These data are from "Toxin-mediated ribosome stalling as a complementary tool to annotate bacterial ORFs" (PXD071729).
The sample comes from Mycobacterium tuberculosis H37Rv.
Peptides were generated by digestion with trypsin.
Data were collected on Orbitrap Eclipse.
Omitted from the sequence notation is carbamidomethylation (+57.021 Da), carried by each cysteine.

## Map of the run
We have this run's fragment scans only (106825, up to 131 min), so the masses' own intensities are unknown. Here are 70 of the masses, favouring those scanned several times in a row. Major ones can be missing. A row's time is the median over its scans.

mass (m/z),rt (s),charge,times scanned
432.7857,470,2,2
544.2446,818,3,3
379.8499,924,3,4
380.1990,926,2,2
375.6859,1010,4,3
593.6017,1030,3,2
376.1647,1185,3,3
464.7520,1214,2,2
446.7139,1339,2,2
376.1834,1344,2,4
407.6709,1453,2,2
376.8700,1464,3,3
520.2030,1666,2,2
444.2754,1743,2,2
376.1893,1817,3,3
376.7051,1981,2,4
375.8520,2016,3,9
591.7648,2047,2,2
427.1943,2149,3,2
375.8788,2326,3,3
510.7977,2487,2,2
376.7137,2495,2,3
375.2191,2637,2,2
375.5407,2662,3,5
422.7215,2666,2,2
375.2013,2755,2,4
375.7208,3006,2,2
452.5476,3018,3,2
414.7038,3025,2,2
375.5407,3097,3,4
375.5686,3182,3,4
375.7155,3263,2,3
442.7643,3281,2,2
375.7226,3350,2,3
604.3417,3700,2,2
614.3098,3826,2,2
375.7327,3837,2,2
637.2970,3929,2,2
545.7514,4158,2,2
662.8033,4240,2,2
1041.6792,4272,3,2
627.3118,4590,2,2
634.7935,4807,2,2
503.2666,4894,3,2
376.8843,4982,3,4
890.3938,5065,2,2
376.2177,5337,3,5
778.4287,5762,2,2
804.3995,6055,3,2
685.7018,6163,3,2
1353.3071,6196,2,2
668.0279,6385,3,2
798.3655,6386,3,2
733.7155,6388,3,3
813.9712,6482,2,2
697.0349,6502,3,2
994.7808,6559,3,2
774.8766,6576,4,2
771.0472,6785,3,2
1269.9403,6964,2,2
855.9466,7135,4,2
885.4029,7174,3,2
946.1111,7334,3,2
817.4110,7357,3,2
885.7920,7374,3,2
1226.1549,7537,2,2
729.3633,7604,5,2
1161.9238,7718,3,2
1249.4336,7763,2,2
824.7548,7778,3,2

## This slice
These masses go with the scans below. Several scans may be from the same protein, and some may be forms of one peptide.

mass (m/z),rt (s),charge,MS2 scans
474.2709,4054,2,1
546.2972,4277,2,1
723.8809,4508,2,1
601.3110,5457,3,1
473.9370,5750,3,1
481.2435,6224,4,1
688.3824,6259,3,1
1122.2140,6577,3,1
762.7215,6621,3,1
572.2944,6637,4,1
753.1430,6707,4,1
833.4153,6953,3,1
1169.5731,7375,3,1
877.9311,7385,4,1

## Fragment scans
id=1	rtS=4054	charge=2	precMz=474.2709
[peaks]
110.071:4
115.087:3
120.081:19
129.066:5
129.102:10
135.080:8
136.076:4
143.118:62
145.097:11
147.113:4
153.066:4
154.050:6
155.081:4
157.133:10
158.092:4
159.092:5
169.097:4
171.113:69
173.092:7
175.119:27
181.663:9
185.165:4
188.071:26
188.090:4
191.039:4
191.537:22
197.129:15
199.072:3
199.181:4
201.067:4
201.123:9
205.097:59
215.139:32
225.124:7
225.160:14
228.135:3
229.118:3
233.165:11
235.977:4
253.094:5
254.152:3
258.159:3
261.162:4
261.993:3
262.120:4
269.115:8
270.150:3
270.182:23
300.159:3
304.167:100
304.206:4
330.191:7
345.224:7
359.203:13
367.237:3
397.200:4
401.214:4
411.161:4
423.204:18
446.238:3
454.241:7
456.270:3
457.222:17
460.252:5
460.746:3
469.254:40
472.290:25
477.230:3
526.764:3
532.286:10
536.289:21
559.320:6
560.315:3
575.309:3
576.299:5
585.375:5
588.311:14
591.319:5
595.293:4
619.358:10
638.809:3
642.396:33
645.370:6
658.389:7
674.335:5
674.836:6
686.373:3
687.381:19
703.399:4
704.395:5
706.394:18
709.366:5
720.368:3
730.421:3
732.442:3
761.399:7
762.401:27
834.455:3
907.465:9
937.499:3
What it could be: unknown

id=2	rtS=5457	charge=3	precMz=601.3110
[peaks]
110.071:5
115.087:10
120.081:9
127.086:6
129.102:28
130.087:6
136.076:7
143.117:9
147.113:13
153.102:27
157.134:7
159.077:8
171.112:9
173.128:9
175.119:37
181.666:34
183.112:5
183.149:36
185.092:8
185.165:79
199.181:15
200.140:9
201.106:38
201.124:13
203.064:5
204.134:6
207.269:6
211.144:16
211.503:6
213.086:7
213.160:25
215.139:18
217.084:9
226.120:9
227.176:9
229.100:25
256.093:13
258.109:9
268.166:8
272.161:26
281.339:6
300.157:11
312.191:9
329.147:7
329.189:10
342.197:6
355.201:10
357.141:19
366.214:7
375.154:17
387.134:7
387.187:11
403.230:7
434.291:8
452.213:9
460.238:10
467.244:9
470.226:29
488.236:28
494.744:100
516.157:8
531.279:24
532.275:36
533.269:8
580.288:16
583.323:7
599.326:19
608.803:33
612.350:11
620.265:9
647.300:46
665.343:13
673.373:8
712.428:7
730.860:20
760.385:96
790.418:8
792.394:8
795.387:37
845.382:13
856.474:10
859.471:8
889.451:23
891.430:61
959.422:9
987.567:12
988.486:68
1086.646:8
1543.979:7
What it could be:
1) LVEMLGPESDTLRGER (99%)
Assignments: a2 = 185.165 | y14(2+) = 795.387 | y1 = 175.119 | y11(2+) = 608.803 | b2 = 213.160 | y13(2+) = 730.860 | y10(2+) = 580.288 | y12(2+) = 665.343 | y5-H2O = 612.350 | y8(2+) = 467.244 | y6(2+) = 366.214 | b3 = 342.197

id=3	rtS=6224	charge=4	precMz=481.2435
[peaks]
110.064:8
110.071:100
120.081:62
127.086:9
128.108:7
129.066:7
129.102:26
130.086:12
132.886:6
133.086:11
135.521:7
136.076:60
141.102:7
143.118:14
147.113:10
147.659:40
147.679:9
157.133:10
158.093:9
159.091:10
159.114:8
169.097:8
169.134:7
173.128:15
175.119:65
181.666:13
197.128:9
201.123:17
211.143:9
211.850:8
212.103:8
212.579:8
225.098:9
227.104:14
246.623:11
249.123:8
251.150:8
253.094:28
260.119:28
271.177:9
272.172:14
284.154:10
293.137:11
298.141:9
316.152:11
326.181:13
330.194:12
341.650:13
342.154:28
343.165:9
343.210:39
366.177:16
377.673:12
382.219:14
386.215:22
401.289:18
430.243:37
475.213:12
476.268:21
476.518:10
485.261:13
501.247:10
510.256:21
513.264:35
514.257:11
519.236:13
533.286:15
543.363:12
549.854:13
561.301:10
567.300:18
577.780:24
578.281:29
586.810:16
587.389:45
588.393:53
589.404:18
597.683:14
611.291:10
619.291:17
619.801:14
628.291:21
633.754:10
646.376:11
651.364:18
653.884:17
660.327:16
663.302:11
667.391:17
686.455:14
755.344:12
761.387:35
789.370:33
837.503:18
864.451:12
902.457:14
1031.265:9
What it could be:
1) RPGAMFELHDTVHSPAR isolated at M+1 (99%)
Assignments: imm H = 110.071 | y1 = 175.119 | imm F = 120.081 | y3 = 343.210 | y4 = 430.243 | b5 = 513.264 | b7 = 789.370 | b10(2+) 13C = 578.281 | b10(2+) = 577.780 | b11(2+) = 628.291 | y9(2+) = 510.256 | y5 = 567.300 | b11-H2O(2+) = 619.291 | b6 = 660.327 | internal-LHD = 366.177 | b8 = 902.457 | b4 = 382.219 | y3-NH3 = 326.181 | internal-DTV = 316.152 | y5(2+) = 284.154 | y9-H2O(2+) = 501.247 | y1-NH3 = 158.093 | internal-DTV-H2O = 298.141

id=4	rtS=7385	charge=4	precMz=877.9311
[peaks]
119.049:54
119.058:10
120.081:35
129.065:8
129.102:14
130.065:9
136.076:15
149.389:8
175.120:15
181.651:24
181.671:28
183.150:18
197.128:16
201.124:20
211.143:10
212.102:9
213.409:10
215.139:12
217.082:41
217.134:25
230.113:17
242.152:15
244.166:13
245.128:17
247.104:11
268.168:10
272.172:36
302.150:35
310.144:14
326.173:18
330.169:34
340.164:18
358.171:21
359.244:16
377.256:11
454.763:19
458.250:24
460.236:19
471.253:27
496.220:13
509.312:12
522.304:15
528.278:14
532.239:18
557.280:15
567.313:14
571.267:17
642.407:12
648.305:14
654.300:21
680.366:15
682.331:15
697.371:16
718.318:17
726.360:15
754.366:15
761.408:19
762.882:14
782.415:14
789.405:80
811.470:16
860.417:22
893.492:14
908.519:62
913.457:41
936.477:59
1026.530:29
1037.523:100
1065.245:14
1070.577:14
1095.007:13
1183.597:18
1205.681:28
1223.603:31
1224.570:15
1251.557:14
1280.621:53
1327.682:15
What it could be:
1) QLATSM(+15.99)LADAGFTDVTVAEIESDVLNNYYIAR isolated at M+2 (90%)
Assignments: y23(2+) = 1280.621 | y7 = 913.457 | imm F = 120.081 | y10-NH3 = 1223.603 | y8 = 1026.530 | y3 = 359.244 | y4 = 522.304 | b2 = 242.152 | y1 = 175.120 | y11 = 1327.682 | imm Y = 136.076 | b6 = 648.305

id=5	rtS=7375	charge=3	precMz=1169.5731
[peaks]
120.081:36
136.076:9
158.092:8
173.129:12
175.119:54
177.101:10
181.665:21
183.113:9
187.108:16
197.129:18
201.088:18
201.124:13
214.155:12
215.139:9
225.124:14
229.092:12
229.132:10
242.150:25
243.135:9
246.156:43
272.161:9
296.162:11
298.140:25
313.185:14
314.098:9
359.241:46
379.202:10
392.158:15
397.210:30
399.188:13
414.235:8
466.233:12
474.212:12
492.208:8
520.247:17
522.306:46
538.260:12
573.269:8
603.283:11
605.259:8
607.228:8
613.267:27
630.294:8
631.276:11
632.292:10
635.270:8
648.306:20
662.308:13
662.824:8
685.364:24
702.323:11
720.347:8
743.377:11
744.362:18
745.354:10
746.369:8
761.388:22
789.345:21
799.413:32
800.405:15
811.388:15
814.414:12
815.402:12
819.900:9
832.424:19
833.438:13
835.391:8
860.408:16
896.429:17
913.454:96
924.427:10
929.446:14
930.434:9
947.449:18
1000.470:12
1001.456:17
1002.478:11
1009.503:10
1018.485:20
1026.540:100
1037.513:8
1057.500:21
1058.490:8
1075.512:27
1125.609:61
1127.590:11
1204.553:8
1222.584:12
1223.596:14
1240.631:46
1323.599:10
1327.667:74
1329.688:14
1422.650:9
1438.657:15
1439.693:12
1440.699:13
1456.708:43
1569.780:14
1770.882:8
What it could be:
1) QLATSM(+15.99)LADAGFTDVTVAEIESDVLNNYYIAR (99%)
Assignments: y8 = 1026.540 | y7 = 913.454 | y11 = 1327.667 | y9 = 1125.609 | y1 = 175.119 | y4 = 522.306 | y10 = 1240.631 | y3 = 359.241 | y12 = 1456.708 | y2 = 246.156 | imm F = 120.081 | y6 = 799.413 | b4-NH3 = 397.210 | b11 = 1075.512 | b2 = 242.150 | y5 = 685.364 | b7 = 761.388 | b11-H2O = 1057.500 | b10 = 1018.485 | b6 = 648.306 | b8 = 832.424 | b7-NH3 = 744.362 | b9 = 947.449 | internal-AE = 201.088 | y7-NH3 = 896.429 | b10-NH3 = 1001.456 | internal-NNY = 392.158 | b14 = 1438.657 | b3 = 313.185 | b9-H2O = 929.446 | y10-NH3 = 1223.596 | b2-NH3 = 225.124 | y13 = 1569.780 | y12-NH3 13C = 1440.699 | internal-VT = 201.124 | b12 = 1222.584 | internal-NN = 229.092 | y12-NH3 = 1439.693 | b10-H2O = 1000.470 | b8-NH3 = 815.402 | b8-H2O = 814.414 | a2 = 214.155 | internal-VT-CO = 173.129 | b7-H2O = 743.377 | b6-NH3 = 631.276 | b3-NH3 = 296.162 | y8-NH3 = 1009.503 | y2-NH3 = 229.132 | internal-EI = 243.135 | internal-VT-H2O = 183.113 | imm Y = 136.076 | internal-TVA = 272.161 | internal-EI-CO = 215.139 | b9-NH3 = 930.434 | b6-H2O = 630.294 | b4 = 414.235 | y1-NH3 = 158.092 | y12-NH3(2+) = 720.347 | b11-NH3 = 1058.490

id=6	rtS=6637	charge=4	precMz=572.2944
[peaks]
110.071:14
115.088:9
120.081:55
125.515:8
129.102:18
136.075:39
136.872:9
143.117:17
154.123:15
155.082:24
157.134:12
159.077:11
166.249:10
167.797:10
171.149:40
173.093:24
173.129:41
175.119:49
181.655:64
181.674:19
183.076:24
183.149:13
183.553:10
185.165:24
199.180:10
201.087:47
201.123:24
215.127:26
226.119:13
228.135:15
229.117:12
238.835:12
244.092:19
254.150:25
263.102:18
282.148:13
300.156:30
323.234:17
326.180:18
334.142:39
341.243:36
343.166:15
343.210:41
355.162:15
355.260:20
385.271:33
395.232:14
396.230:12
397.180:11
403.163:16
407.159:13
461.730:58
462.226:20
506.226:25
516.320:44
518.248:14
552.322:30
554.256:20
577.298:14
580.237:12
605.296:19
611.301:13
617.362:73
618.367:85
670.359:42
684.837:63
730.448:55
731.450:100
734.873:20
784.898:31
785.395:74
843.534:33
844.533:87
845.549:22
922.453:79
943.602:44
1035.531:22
What it could be:
1) VGAYDVITVFDAIHDQAQPAR (99%)
Assignments: y8 = 922.453 | y7 = 785.395 | y12(2+) = 684.837 | y8(2+) = 461.730 | imm F = 120.081 | y1 = 175.119 | y6 = 670.359 | y3 = 343.210 | imm Y = 136.075 | internal-FDA = 334.142 | y14(2+) = 784.898 | b5 = 506.226 | y9 = 1035.531 | b6 = 605.296 | y3-NH3 = 326.180 | a2 = 129.102 | b3 = 228.135 | a6 = 577.298 | imm H = 110.071 | y11(2+) = 611.301 | internal-GAYD = 407.159
Probable second peptide in the scan: EAVLLTLLDR [z=2] - b2 = 201.087 | b3 = 300.156 | y5 = 617.362 | y6 = 730.448 | y7 = 843.534

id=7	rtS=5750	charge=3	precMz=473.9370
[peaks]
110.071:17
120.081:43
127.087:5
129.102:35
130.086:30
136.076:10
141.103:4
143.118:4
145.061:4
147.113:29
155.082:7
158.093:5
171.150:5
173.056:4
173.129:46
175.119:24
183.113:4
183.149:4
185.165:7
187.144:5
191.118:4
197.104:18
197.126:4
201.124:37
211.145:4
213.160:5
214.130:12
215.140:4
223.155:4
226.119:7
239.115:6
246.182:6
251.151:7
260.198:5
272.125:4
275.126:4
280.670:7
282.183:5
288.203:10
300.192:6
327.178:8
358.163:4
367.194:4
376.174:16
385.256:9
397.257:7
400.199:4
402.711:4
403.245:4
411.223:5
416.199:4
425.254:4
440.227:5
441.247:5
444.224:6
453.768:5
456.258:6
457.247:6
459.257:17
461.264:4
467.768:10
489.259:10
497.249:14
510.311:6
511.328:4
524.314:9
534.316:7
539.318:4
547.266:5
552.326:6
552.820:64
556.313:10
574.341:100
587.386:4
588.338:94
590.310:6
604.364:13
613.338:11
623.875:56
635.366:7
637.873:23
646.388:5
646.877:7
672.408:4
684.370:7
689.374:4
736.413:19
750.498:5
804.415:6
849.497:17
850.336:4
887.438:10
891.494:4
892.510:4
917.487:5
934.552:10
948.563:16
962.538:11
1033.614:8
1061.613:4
What it could be:
1) DGVTVVLTTHHLK (99%)
Assignments: y1-H2O = 129.102 | y1-NH3 = 130.086 | y1 = 147.113 | y6 = 736.413 | y7 = 849.497 | imm H = 110.071 | y8 = 948.563 | y9(2+) = 524.314 | y4 = 534.316 | y3 = 397.257 | y5 = 635.366 | y2 = 260.198 | y7(2+) = 425.254 | a2 = 145.061 | b3 = 272.125 | b2 = 173.056

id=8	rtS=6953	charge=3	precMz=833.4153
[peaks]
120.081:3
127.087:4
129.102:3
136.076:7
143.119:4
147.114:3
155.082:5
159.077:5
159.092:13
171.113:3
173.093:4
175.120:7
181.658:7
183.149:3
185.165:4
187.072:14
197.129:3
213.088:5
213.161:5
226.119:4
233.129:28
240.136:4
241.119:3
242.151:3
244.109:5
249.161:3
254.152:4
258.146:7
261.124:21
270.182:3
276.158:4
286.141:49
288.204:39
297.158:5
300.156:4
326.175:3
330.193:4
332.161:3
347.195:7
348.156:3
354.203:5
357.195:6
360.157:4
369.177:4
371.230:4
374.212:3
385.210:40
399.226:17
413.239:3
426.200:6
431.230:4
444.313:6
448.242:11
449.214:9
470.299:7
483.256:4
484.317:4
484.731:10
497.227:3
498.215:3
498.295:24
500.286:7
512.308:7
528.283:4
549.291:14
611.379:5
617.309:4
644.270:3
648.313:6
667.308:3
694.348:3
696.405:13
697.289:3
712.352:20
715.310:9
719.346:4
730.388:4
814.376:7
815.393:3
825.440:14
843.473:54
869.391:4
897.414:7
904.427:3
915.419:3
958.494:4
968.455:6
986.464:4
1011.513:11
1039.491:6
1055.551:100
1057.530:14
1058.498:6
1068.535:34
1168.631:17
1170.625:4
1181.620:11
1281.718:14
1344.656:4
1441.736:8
What it could be:
1) GPAAESMAVTAAPYIGWLYTTAEK (99%)
Assignments: y9 = 1068.535 | y6 = 712.352 | y7 = 825.440 | y5 = 549.291 | imm W = 159.092 | y10 = 1181.620 | y4 = 448.242 | y8 = 1011.513 | b8 = 715.310 | y12 = 1441.736 | b10-H2O = 897.414 | imm Y = 136.076 | y2-H2O = 258.146 | y3 = 347.195 | b9 = 814.376 | b11-H2O = 968.455 | b12-H2O = 1039.491 | internal-IGW = 357.195 | b5 = 426.200 | b2 = 155.082 | b4 = 297.158 | b3 = 226.119 | internal-PAAE = 369.177 | internal-PYIGW = 617.309 | a2 = 127.087 | b11 = 986.464 | internal-PAA = 240.136 | y2 = 276.158 | internal-PYIG = 431.230 | y1 = 147.114 | y1-H2O = 129.102 | y6-H2O = 694.348 | b8-H2O = 697.289 | b7 = 644.270 | internal-APY = 332.161 | b10 = 915.419
Probable second peptide in the scan: DAVVLLPDFPVPDLR [z=2] - y1 = 175.120 | b2 = 187.072 | b3 = 286.141 | y2 = 288.204 | b4 = 385.210 | b5 = 498.295 | y4 = 500.286 | b6 = 611.379 | y6 = 696.405 | y7 = 843.473 | y9 = 1055.551 | y11 = 1281.718

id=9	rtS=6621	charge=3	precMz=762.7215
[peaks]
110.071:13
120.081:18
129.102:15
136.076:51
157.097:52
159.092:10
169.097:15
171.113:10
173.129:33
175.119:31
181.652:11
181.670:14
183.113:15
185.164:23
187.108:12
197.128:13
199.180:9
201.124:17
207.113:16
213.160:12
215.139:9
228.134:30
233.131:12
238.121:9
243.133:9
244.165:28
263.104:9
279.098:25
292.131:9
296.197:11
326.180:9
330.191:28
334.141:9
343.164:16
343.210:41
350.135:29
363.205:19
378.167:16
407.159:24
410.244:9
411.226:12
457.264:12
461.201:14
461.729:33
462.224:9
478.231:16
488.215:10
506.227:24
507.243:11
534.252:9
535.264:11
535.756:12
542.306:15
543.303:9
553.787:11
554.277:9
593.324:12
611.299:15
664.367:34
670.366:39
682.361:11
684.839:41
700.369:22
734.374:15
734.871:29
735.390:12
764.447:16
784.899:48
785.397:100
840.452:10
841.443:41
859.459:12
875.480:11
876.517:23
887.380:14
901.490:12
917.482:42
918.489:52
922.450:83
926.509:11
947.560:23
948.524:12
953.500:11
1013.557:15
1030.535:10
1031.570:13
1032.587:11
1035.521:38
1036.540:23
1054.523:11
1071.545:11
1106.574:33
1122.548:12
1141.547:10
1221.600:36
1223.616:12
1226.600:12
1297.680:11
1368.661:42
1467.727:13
The same neutral mass as scan 6, in a different charge state and at about the same time. Recurring here: that scan's y6, y7, y8, y8(2+), y9, y11(2+), y12(2+) and y14(2+).
What it could be:
1) VGAYDVITVFDAIHDQAQPAR (99%)
Assignments: y7 = 785.397 | y8 = 922.450 | b2 = 157.097 | b9 = 918.489 | imm Y = 136.076 | y14(2+) = 784.899 | y12 = 1368.661 | y12(2+) = 684.839 | y15(2+) = 841.443 | y3 = 343.210 | y6 = 670.366 | y9 = 1035.521 | y11 = 1221.600 | y8(2+) = 461.729 | internal-TV-CO = 173.129 | y10 = 1106.574 | y1 = 175.119 | b3 = 228.134 | internal-AYD = 350.135 | internal-YD = 279.098 | internal-GAYD = 407.159 | b5 = 506.227 | internal-VI-CO = 185.164 | b7-H2O = 700.369 | imm F = 120.081 | internal-TV = 201.124 | a5 = 478.231 | internal-YDV = 378.167 | y13(2+) = 734.374 | y5 = 542.306 | internal-PA = 169.097 | a2 = 129.102 | internal-TV-H2O = 183.113 | y11(2+) = 611.299 | internal-IT-H2O = 197.128 | imm H = 110.071 | y13 = 1467.727 | internal-VI = 213.160 | y10(2+) = 553.787 | b5-H2O = 488.215 | internal-FDA = 334.141 | internal-GAY = 292.131 | internal-IT = 215.139 | internal-FD = 263.104 | y3-NH3 = 326.180

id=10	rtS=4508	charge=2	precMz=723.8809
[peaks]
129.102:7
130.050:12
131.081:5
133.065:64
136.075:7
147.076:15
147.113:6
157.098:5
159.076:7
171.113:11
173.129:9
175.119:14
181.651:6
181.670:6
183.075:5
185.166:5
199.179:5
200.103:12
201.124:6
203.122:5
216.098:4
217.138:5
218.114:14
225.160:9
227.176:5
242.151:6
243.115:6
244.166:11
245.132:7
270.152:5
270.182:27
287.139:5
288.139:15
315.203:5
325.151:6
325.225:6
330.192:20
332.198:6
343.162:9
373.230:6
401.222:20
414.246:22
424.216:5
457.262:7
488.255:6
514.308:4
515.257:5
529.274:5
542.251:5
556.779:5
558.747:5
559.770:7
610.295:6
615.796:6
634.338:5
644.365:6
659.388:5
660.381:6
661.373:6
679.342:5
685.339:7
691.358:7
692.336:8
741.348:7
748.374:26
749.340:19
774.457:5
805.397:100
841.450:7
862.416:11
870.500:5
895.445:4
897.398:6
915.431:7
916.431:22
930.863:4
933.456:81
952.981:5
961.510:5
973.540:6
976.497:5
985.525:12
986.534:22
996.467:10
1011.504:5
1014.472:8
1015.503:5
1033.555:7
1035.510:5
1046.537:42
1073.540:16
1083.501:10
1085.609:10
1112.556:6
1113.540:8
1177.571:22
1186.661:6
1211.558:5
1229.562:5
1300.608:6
What it could be:
1) IGVMLQGGGGYPAAR (99%)
Assignments: y9 = 805.397 | y10 = 933.456 | y11 = 1046.537 | b3 = 270.182 | y8 = 748.374 | y10-NH3 = 916.431 | y4 = 414.246 | y12 = 1177.571 | b4 = 401.222 | internal-GVM = 288.139 | y1 = 175.119 | b2 = 171.113 | b12-NH3 = 1113.540 | internal-GV-CO = 129.102 | imm Y = 136.075 | y7 = 691.358 | internal-ML = 245.132 | a4 = 373.230 | b12-H2O = 1112.556 | internal-LQ = 242.151 | y11-NH3(2+) = 515.257 | internal-ML-CO = 217.138 | b11-H2O = 1015.503 | internal-GV = 157.098 | y6 = 634.338 | b5 = 514.308
Probable second peptide in the scan: IPDFHMSSVSQAQ [z=2] - y1 = 147.076 | y2 = 218.114 | b5 = 610.295 | b9 = 1014.472 | b11 = 1229.562 | b12 = 1300.608

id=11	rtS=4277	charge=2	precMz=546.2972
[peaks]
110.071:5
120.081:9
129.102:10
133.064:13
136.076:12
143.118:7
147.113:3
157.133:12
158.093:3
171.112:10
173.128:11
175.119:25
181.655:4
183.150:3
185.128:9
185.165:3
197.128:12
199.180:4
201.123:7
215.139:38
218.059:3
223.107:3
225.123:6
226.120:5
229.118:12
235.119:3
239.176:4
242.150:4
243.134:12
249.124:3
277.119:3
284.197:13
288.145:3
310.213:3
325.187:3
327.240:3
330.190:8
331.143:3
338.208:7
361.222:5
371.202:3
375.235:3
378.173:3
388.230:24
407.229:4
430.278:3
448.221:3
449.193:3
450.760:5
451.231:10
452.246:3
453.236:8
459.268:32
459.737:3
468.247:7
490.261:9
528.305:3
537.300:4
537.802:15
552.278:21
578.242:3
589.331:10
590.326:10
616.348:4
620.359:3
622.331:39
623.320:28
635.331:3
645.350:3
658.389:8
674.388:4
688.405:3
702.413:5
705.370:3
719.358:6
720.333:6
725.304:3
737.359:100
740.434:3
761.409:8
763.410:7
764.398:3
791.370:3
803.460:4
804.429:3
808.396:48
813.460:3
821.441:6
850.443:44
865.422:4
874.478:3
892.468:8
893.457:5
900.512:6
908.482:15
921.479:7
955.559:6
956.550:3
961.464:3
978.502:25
What it could be:
1) LGLANATFER (99%)
Assignments: y6 = 737.359 | y7 = 808.396 | y5 = 623.320 | y1 = 175.119 | y9 = 978.502 | y4 = 552.278 | b3 = 284.197 | b2 = 171.112 | y3 = 451.231 | imm F = 120.081 | y8 = 921.479 | a2 = 143.118 | y6-NH3 = 720.333 | internal-GLA = 242.150 | y7-NH3 = 791.370 | y1-NH3 = 158.093
Probable second peptide in the scan: ELLDYAGGVR [z=2] - b2 = 243.134 | y4 = 388.230 | y5 = 459.268 | y6 = 622.331 | y8 = 850.443

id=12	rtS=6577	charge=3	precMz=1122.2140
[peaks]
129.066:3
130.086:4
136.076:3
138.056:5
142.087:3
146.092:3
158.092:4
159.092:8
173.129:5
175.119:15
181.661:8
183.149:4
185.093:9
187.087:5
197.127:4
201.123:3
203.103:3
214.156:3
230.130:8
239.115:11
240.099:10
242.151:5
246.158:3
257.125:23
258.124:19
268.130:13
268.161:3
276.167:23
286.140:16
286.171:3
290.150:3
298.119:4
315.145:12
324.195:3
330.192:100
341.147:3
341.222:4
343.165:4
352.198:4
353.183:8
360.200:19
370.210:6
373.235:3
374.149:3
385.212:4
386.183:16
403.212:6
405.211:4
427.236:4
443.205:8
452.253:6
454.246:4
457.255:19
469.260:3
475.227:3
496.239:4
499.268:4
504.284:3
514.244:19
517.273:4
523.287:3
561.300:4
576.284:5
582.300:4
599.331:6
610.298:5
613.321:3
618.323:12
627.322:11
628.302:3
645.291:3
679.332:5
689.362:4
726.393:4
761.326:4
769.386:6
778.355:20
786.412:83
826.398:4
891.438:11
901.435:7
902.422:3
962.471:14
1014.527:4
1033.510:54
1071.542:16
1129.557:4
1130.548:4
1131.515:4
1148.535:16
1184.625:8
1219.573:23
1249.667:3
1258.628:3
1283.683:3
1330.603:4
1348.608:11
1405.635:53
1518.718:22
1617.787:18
What it could be:
1) TTTVEMCEGFVRPDAGSIEVLGLDPITDNAR isolated at M+1 (90%)
Assignments: y7 = 786.412 | y3 = 360.200 | b5-H2O = 514.244 | y10 = 1071.542 | b3-H2O = 286.140 | y1 = 175.119 | b2-H2O = 185.093 | y11 = 1184.625 | y8 = 901.435 | b4 = 403.212 | y7-NH3 = 769.386 | y5 = 576.284 | y1-NH3 = 158.092 | y9 = 1014.527 | b4-H2O = 385.212 | y6 = 689.362 | b2 = 203.103 | y4 = 475.227 | y2 = 246.158 | y12 = 1283.683 | internal-PDAG = 341.147 | b6-H2O = 645.291

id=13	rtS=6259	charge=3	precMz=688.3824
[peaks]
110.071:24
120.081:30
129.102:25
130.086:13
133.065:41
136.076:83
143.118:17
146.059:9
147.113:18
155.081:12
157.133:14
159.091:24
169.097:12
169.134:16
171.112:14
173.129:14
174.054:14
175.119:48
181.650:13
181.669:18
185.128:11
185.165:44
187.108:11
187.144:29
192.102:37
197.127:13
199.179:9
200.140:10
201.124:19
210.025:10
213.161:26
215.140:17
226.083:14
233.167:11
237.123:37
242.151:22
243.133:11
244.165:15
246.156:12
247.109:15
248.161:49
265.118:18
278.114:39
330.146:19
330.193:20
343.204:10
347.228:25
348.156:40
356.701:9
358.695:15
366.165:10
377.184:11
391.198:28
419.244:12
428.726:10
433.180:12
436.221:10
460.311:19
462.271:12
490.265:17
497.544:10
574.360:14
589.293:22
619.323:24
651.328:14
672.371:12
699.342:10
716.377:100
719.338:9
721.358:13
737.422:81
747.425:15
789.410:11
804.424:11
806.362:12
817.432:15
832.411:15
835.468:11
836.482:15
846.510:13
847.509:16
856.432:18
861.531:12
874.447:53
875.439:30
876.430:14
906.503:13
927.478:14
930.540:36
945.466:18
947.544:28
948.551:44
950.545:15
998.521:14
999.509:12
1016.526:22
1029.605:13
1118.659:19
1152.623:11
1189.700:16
What it could be:
1) LVIIDHGVTVAAGTPAELMR (99%)
Assignments: y6 = 716.377 | y8 = 874.447 | y1 = 175.119 | a2 = 185.165 | b9 = 948.551 | b9-H2O = 930.540 | b2 = 213.161 | y5 = 619.323 | imm H = 110.071 | y10 = 1016.526 | internal-VAA = 242.151 | b11 = 1118.659 | y8-H2O = 856.432 | b12 = 1189.700 | b8 = 847.509 | y7 = 817.432 | y6(2+) = 358.695 | y9-H2O = 927.478 | y10-H2O = 998.521 | b10-H2O = 1029.605 | y3 = 419.244 | y10-NH3 = 999.509 | y8-H2O(2+) = 428.726 | y6-NH3 = 699.342

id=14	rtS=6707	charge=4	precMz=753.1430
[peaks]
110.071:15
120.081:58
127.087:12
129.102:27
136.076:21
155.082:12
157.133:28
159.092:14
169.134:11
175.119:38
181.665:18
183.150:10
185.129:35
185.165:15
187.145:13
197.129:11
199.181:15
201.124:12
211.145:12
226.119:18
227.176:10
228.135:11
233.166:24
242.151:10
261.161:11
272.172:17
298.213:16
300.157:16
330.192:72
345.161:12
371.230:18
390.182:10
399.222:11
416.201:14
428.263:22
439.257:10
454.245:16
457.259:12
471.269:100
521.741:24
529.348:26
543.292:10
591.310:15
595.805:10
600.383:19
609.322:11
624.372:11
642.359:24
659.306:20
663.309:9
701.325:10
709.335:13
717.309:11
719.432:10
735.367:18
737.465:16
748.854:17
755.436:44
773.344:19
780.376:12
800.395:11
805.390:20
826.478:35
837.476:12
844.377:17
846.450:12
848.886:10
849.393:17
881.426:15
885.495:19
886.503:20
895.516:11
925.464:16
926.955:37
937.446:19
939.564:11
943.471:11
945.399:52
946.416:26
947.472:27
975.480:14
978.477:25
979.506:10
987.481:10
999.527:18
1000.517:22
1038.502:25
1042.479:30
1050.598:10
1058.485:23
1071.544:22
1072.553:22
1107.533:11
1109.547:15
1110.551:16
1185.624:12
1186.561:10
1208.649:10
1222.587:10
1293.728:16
What it could be:
1) LALACALVGRPQLVFLDEPTAGM(+15.99)DAHAR isolated at M+1 (90%)
Assignments: imm F = 120.081 | y1 = 175.119 | b2 = 185.129 | y10 = 1042.479 | a2 = 157.133 | y10-CH4SO = 978.477 | y10(2+) = 521.741 | y7 = 773.344 | y8 = 844.377 | b3 = 298.213 | imm H = 110.071 | y9-CH4SO = 881.426 | y7-CH4SO = 709.335 | y8-CH4SO = 780.376

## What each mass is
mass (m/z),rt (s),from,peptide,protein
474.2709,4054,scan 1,unlabelled,-
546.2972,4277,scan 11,LGLANATFER,Rv2258c
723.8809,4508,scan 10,IGVMLQGGGGYPAAR,Probable unidentified antibiotic-transport ATP-binding protein ABC transporter (O53149)
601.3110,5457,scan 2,LVEMLGPESDTLRGER,Rv2926c
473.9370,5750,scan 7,DGVTVVLTTHHLK,Probable unidentified antibiotic-transport ATP-binding protein ABC transporter (O53149)
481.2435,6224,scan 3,RPGAMFELHDTVHSPAR isolated at M+1,Rv2926c
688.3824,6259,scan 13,LVIIDHGVTVAAGTPAELMR,Probable unidentified antibiotic-transport ATP-binding protein ABC transporter (O53149)
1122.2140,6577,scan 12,TTTVEMCEGFVRPDAGSIEVLGLDPITDNAR isolated at M+1,Probable unidentified antibiotic-transport ATP-binding protein ABC transporter (O53149)
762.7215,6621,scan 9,VGAYDVITVFDAIHDQAQPAR,Rv2258c
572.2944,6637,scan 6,VGAYDVITVFDAIHDQAQPAR,Rv2258c
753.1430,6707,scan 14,LALACALVGRPQLVFLDEPTAGM(+15.99)DAHAR isolated at M+1,Probable unidentified antibiotic-transport ATP-binding protein ABC transporter (O53149)
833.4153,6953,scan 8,GPAAESMAVTAAPYIGWLYTTAEK,PPE51
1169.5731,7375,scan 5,QLATSM(+15.99)LADAGFTDVTVAEIESDVLNNYYIAR,Rv2258c
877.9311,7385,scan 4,QLATSM(+15.99)LADAGFTDVTVAEIESDVLNNYYIAR isolated at M+2,Rv2258c

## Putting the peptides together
- Scans 2 and 3: 2 peptides of Uncharacterized protein Rv2926c (Rv2926c, P9WL17). These scans cover residues 39-55 and 192-207 of its 207 residues.
- Scans 4, 5, 6, 9 and 11: 3 peptides of S-adenosylmethionine-dependent methyltransferase Rv2258c (Rv2258c, O53532). These scans cover residues 218-227, 236-256 and 321-352 of its 353 residues.
- Scans 7, 10, 12, 13 and 14: 5 peptides of Probable unidentified antibiotic-transport ATP-binding protein ABC transporter (Rv1458c, O53149). These scans cover residues 51-81, 86-100, 146-173, 186-198 and 207-226 of its 313 residues.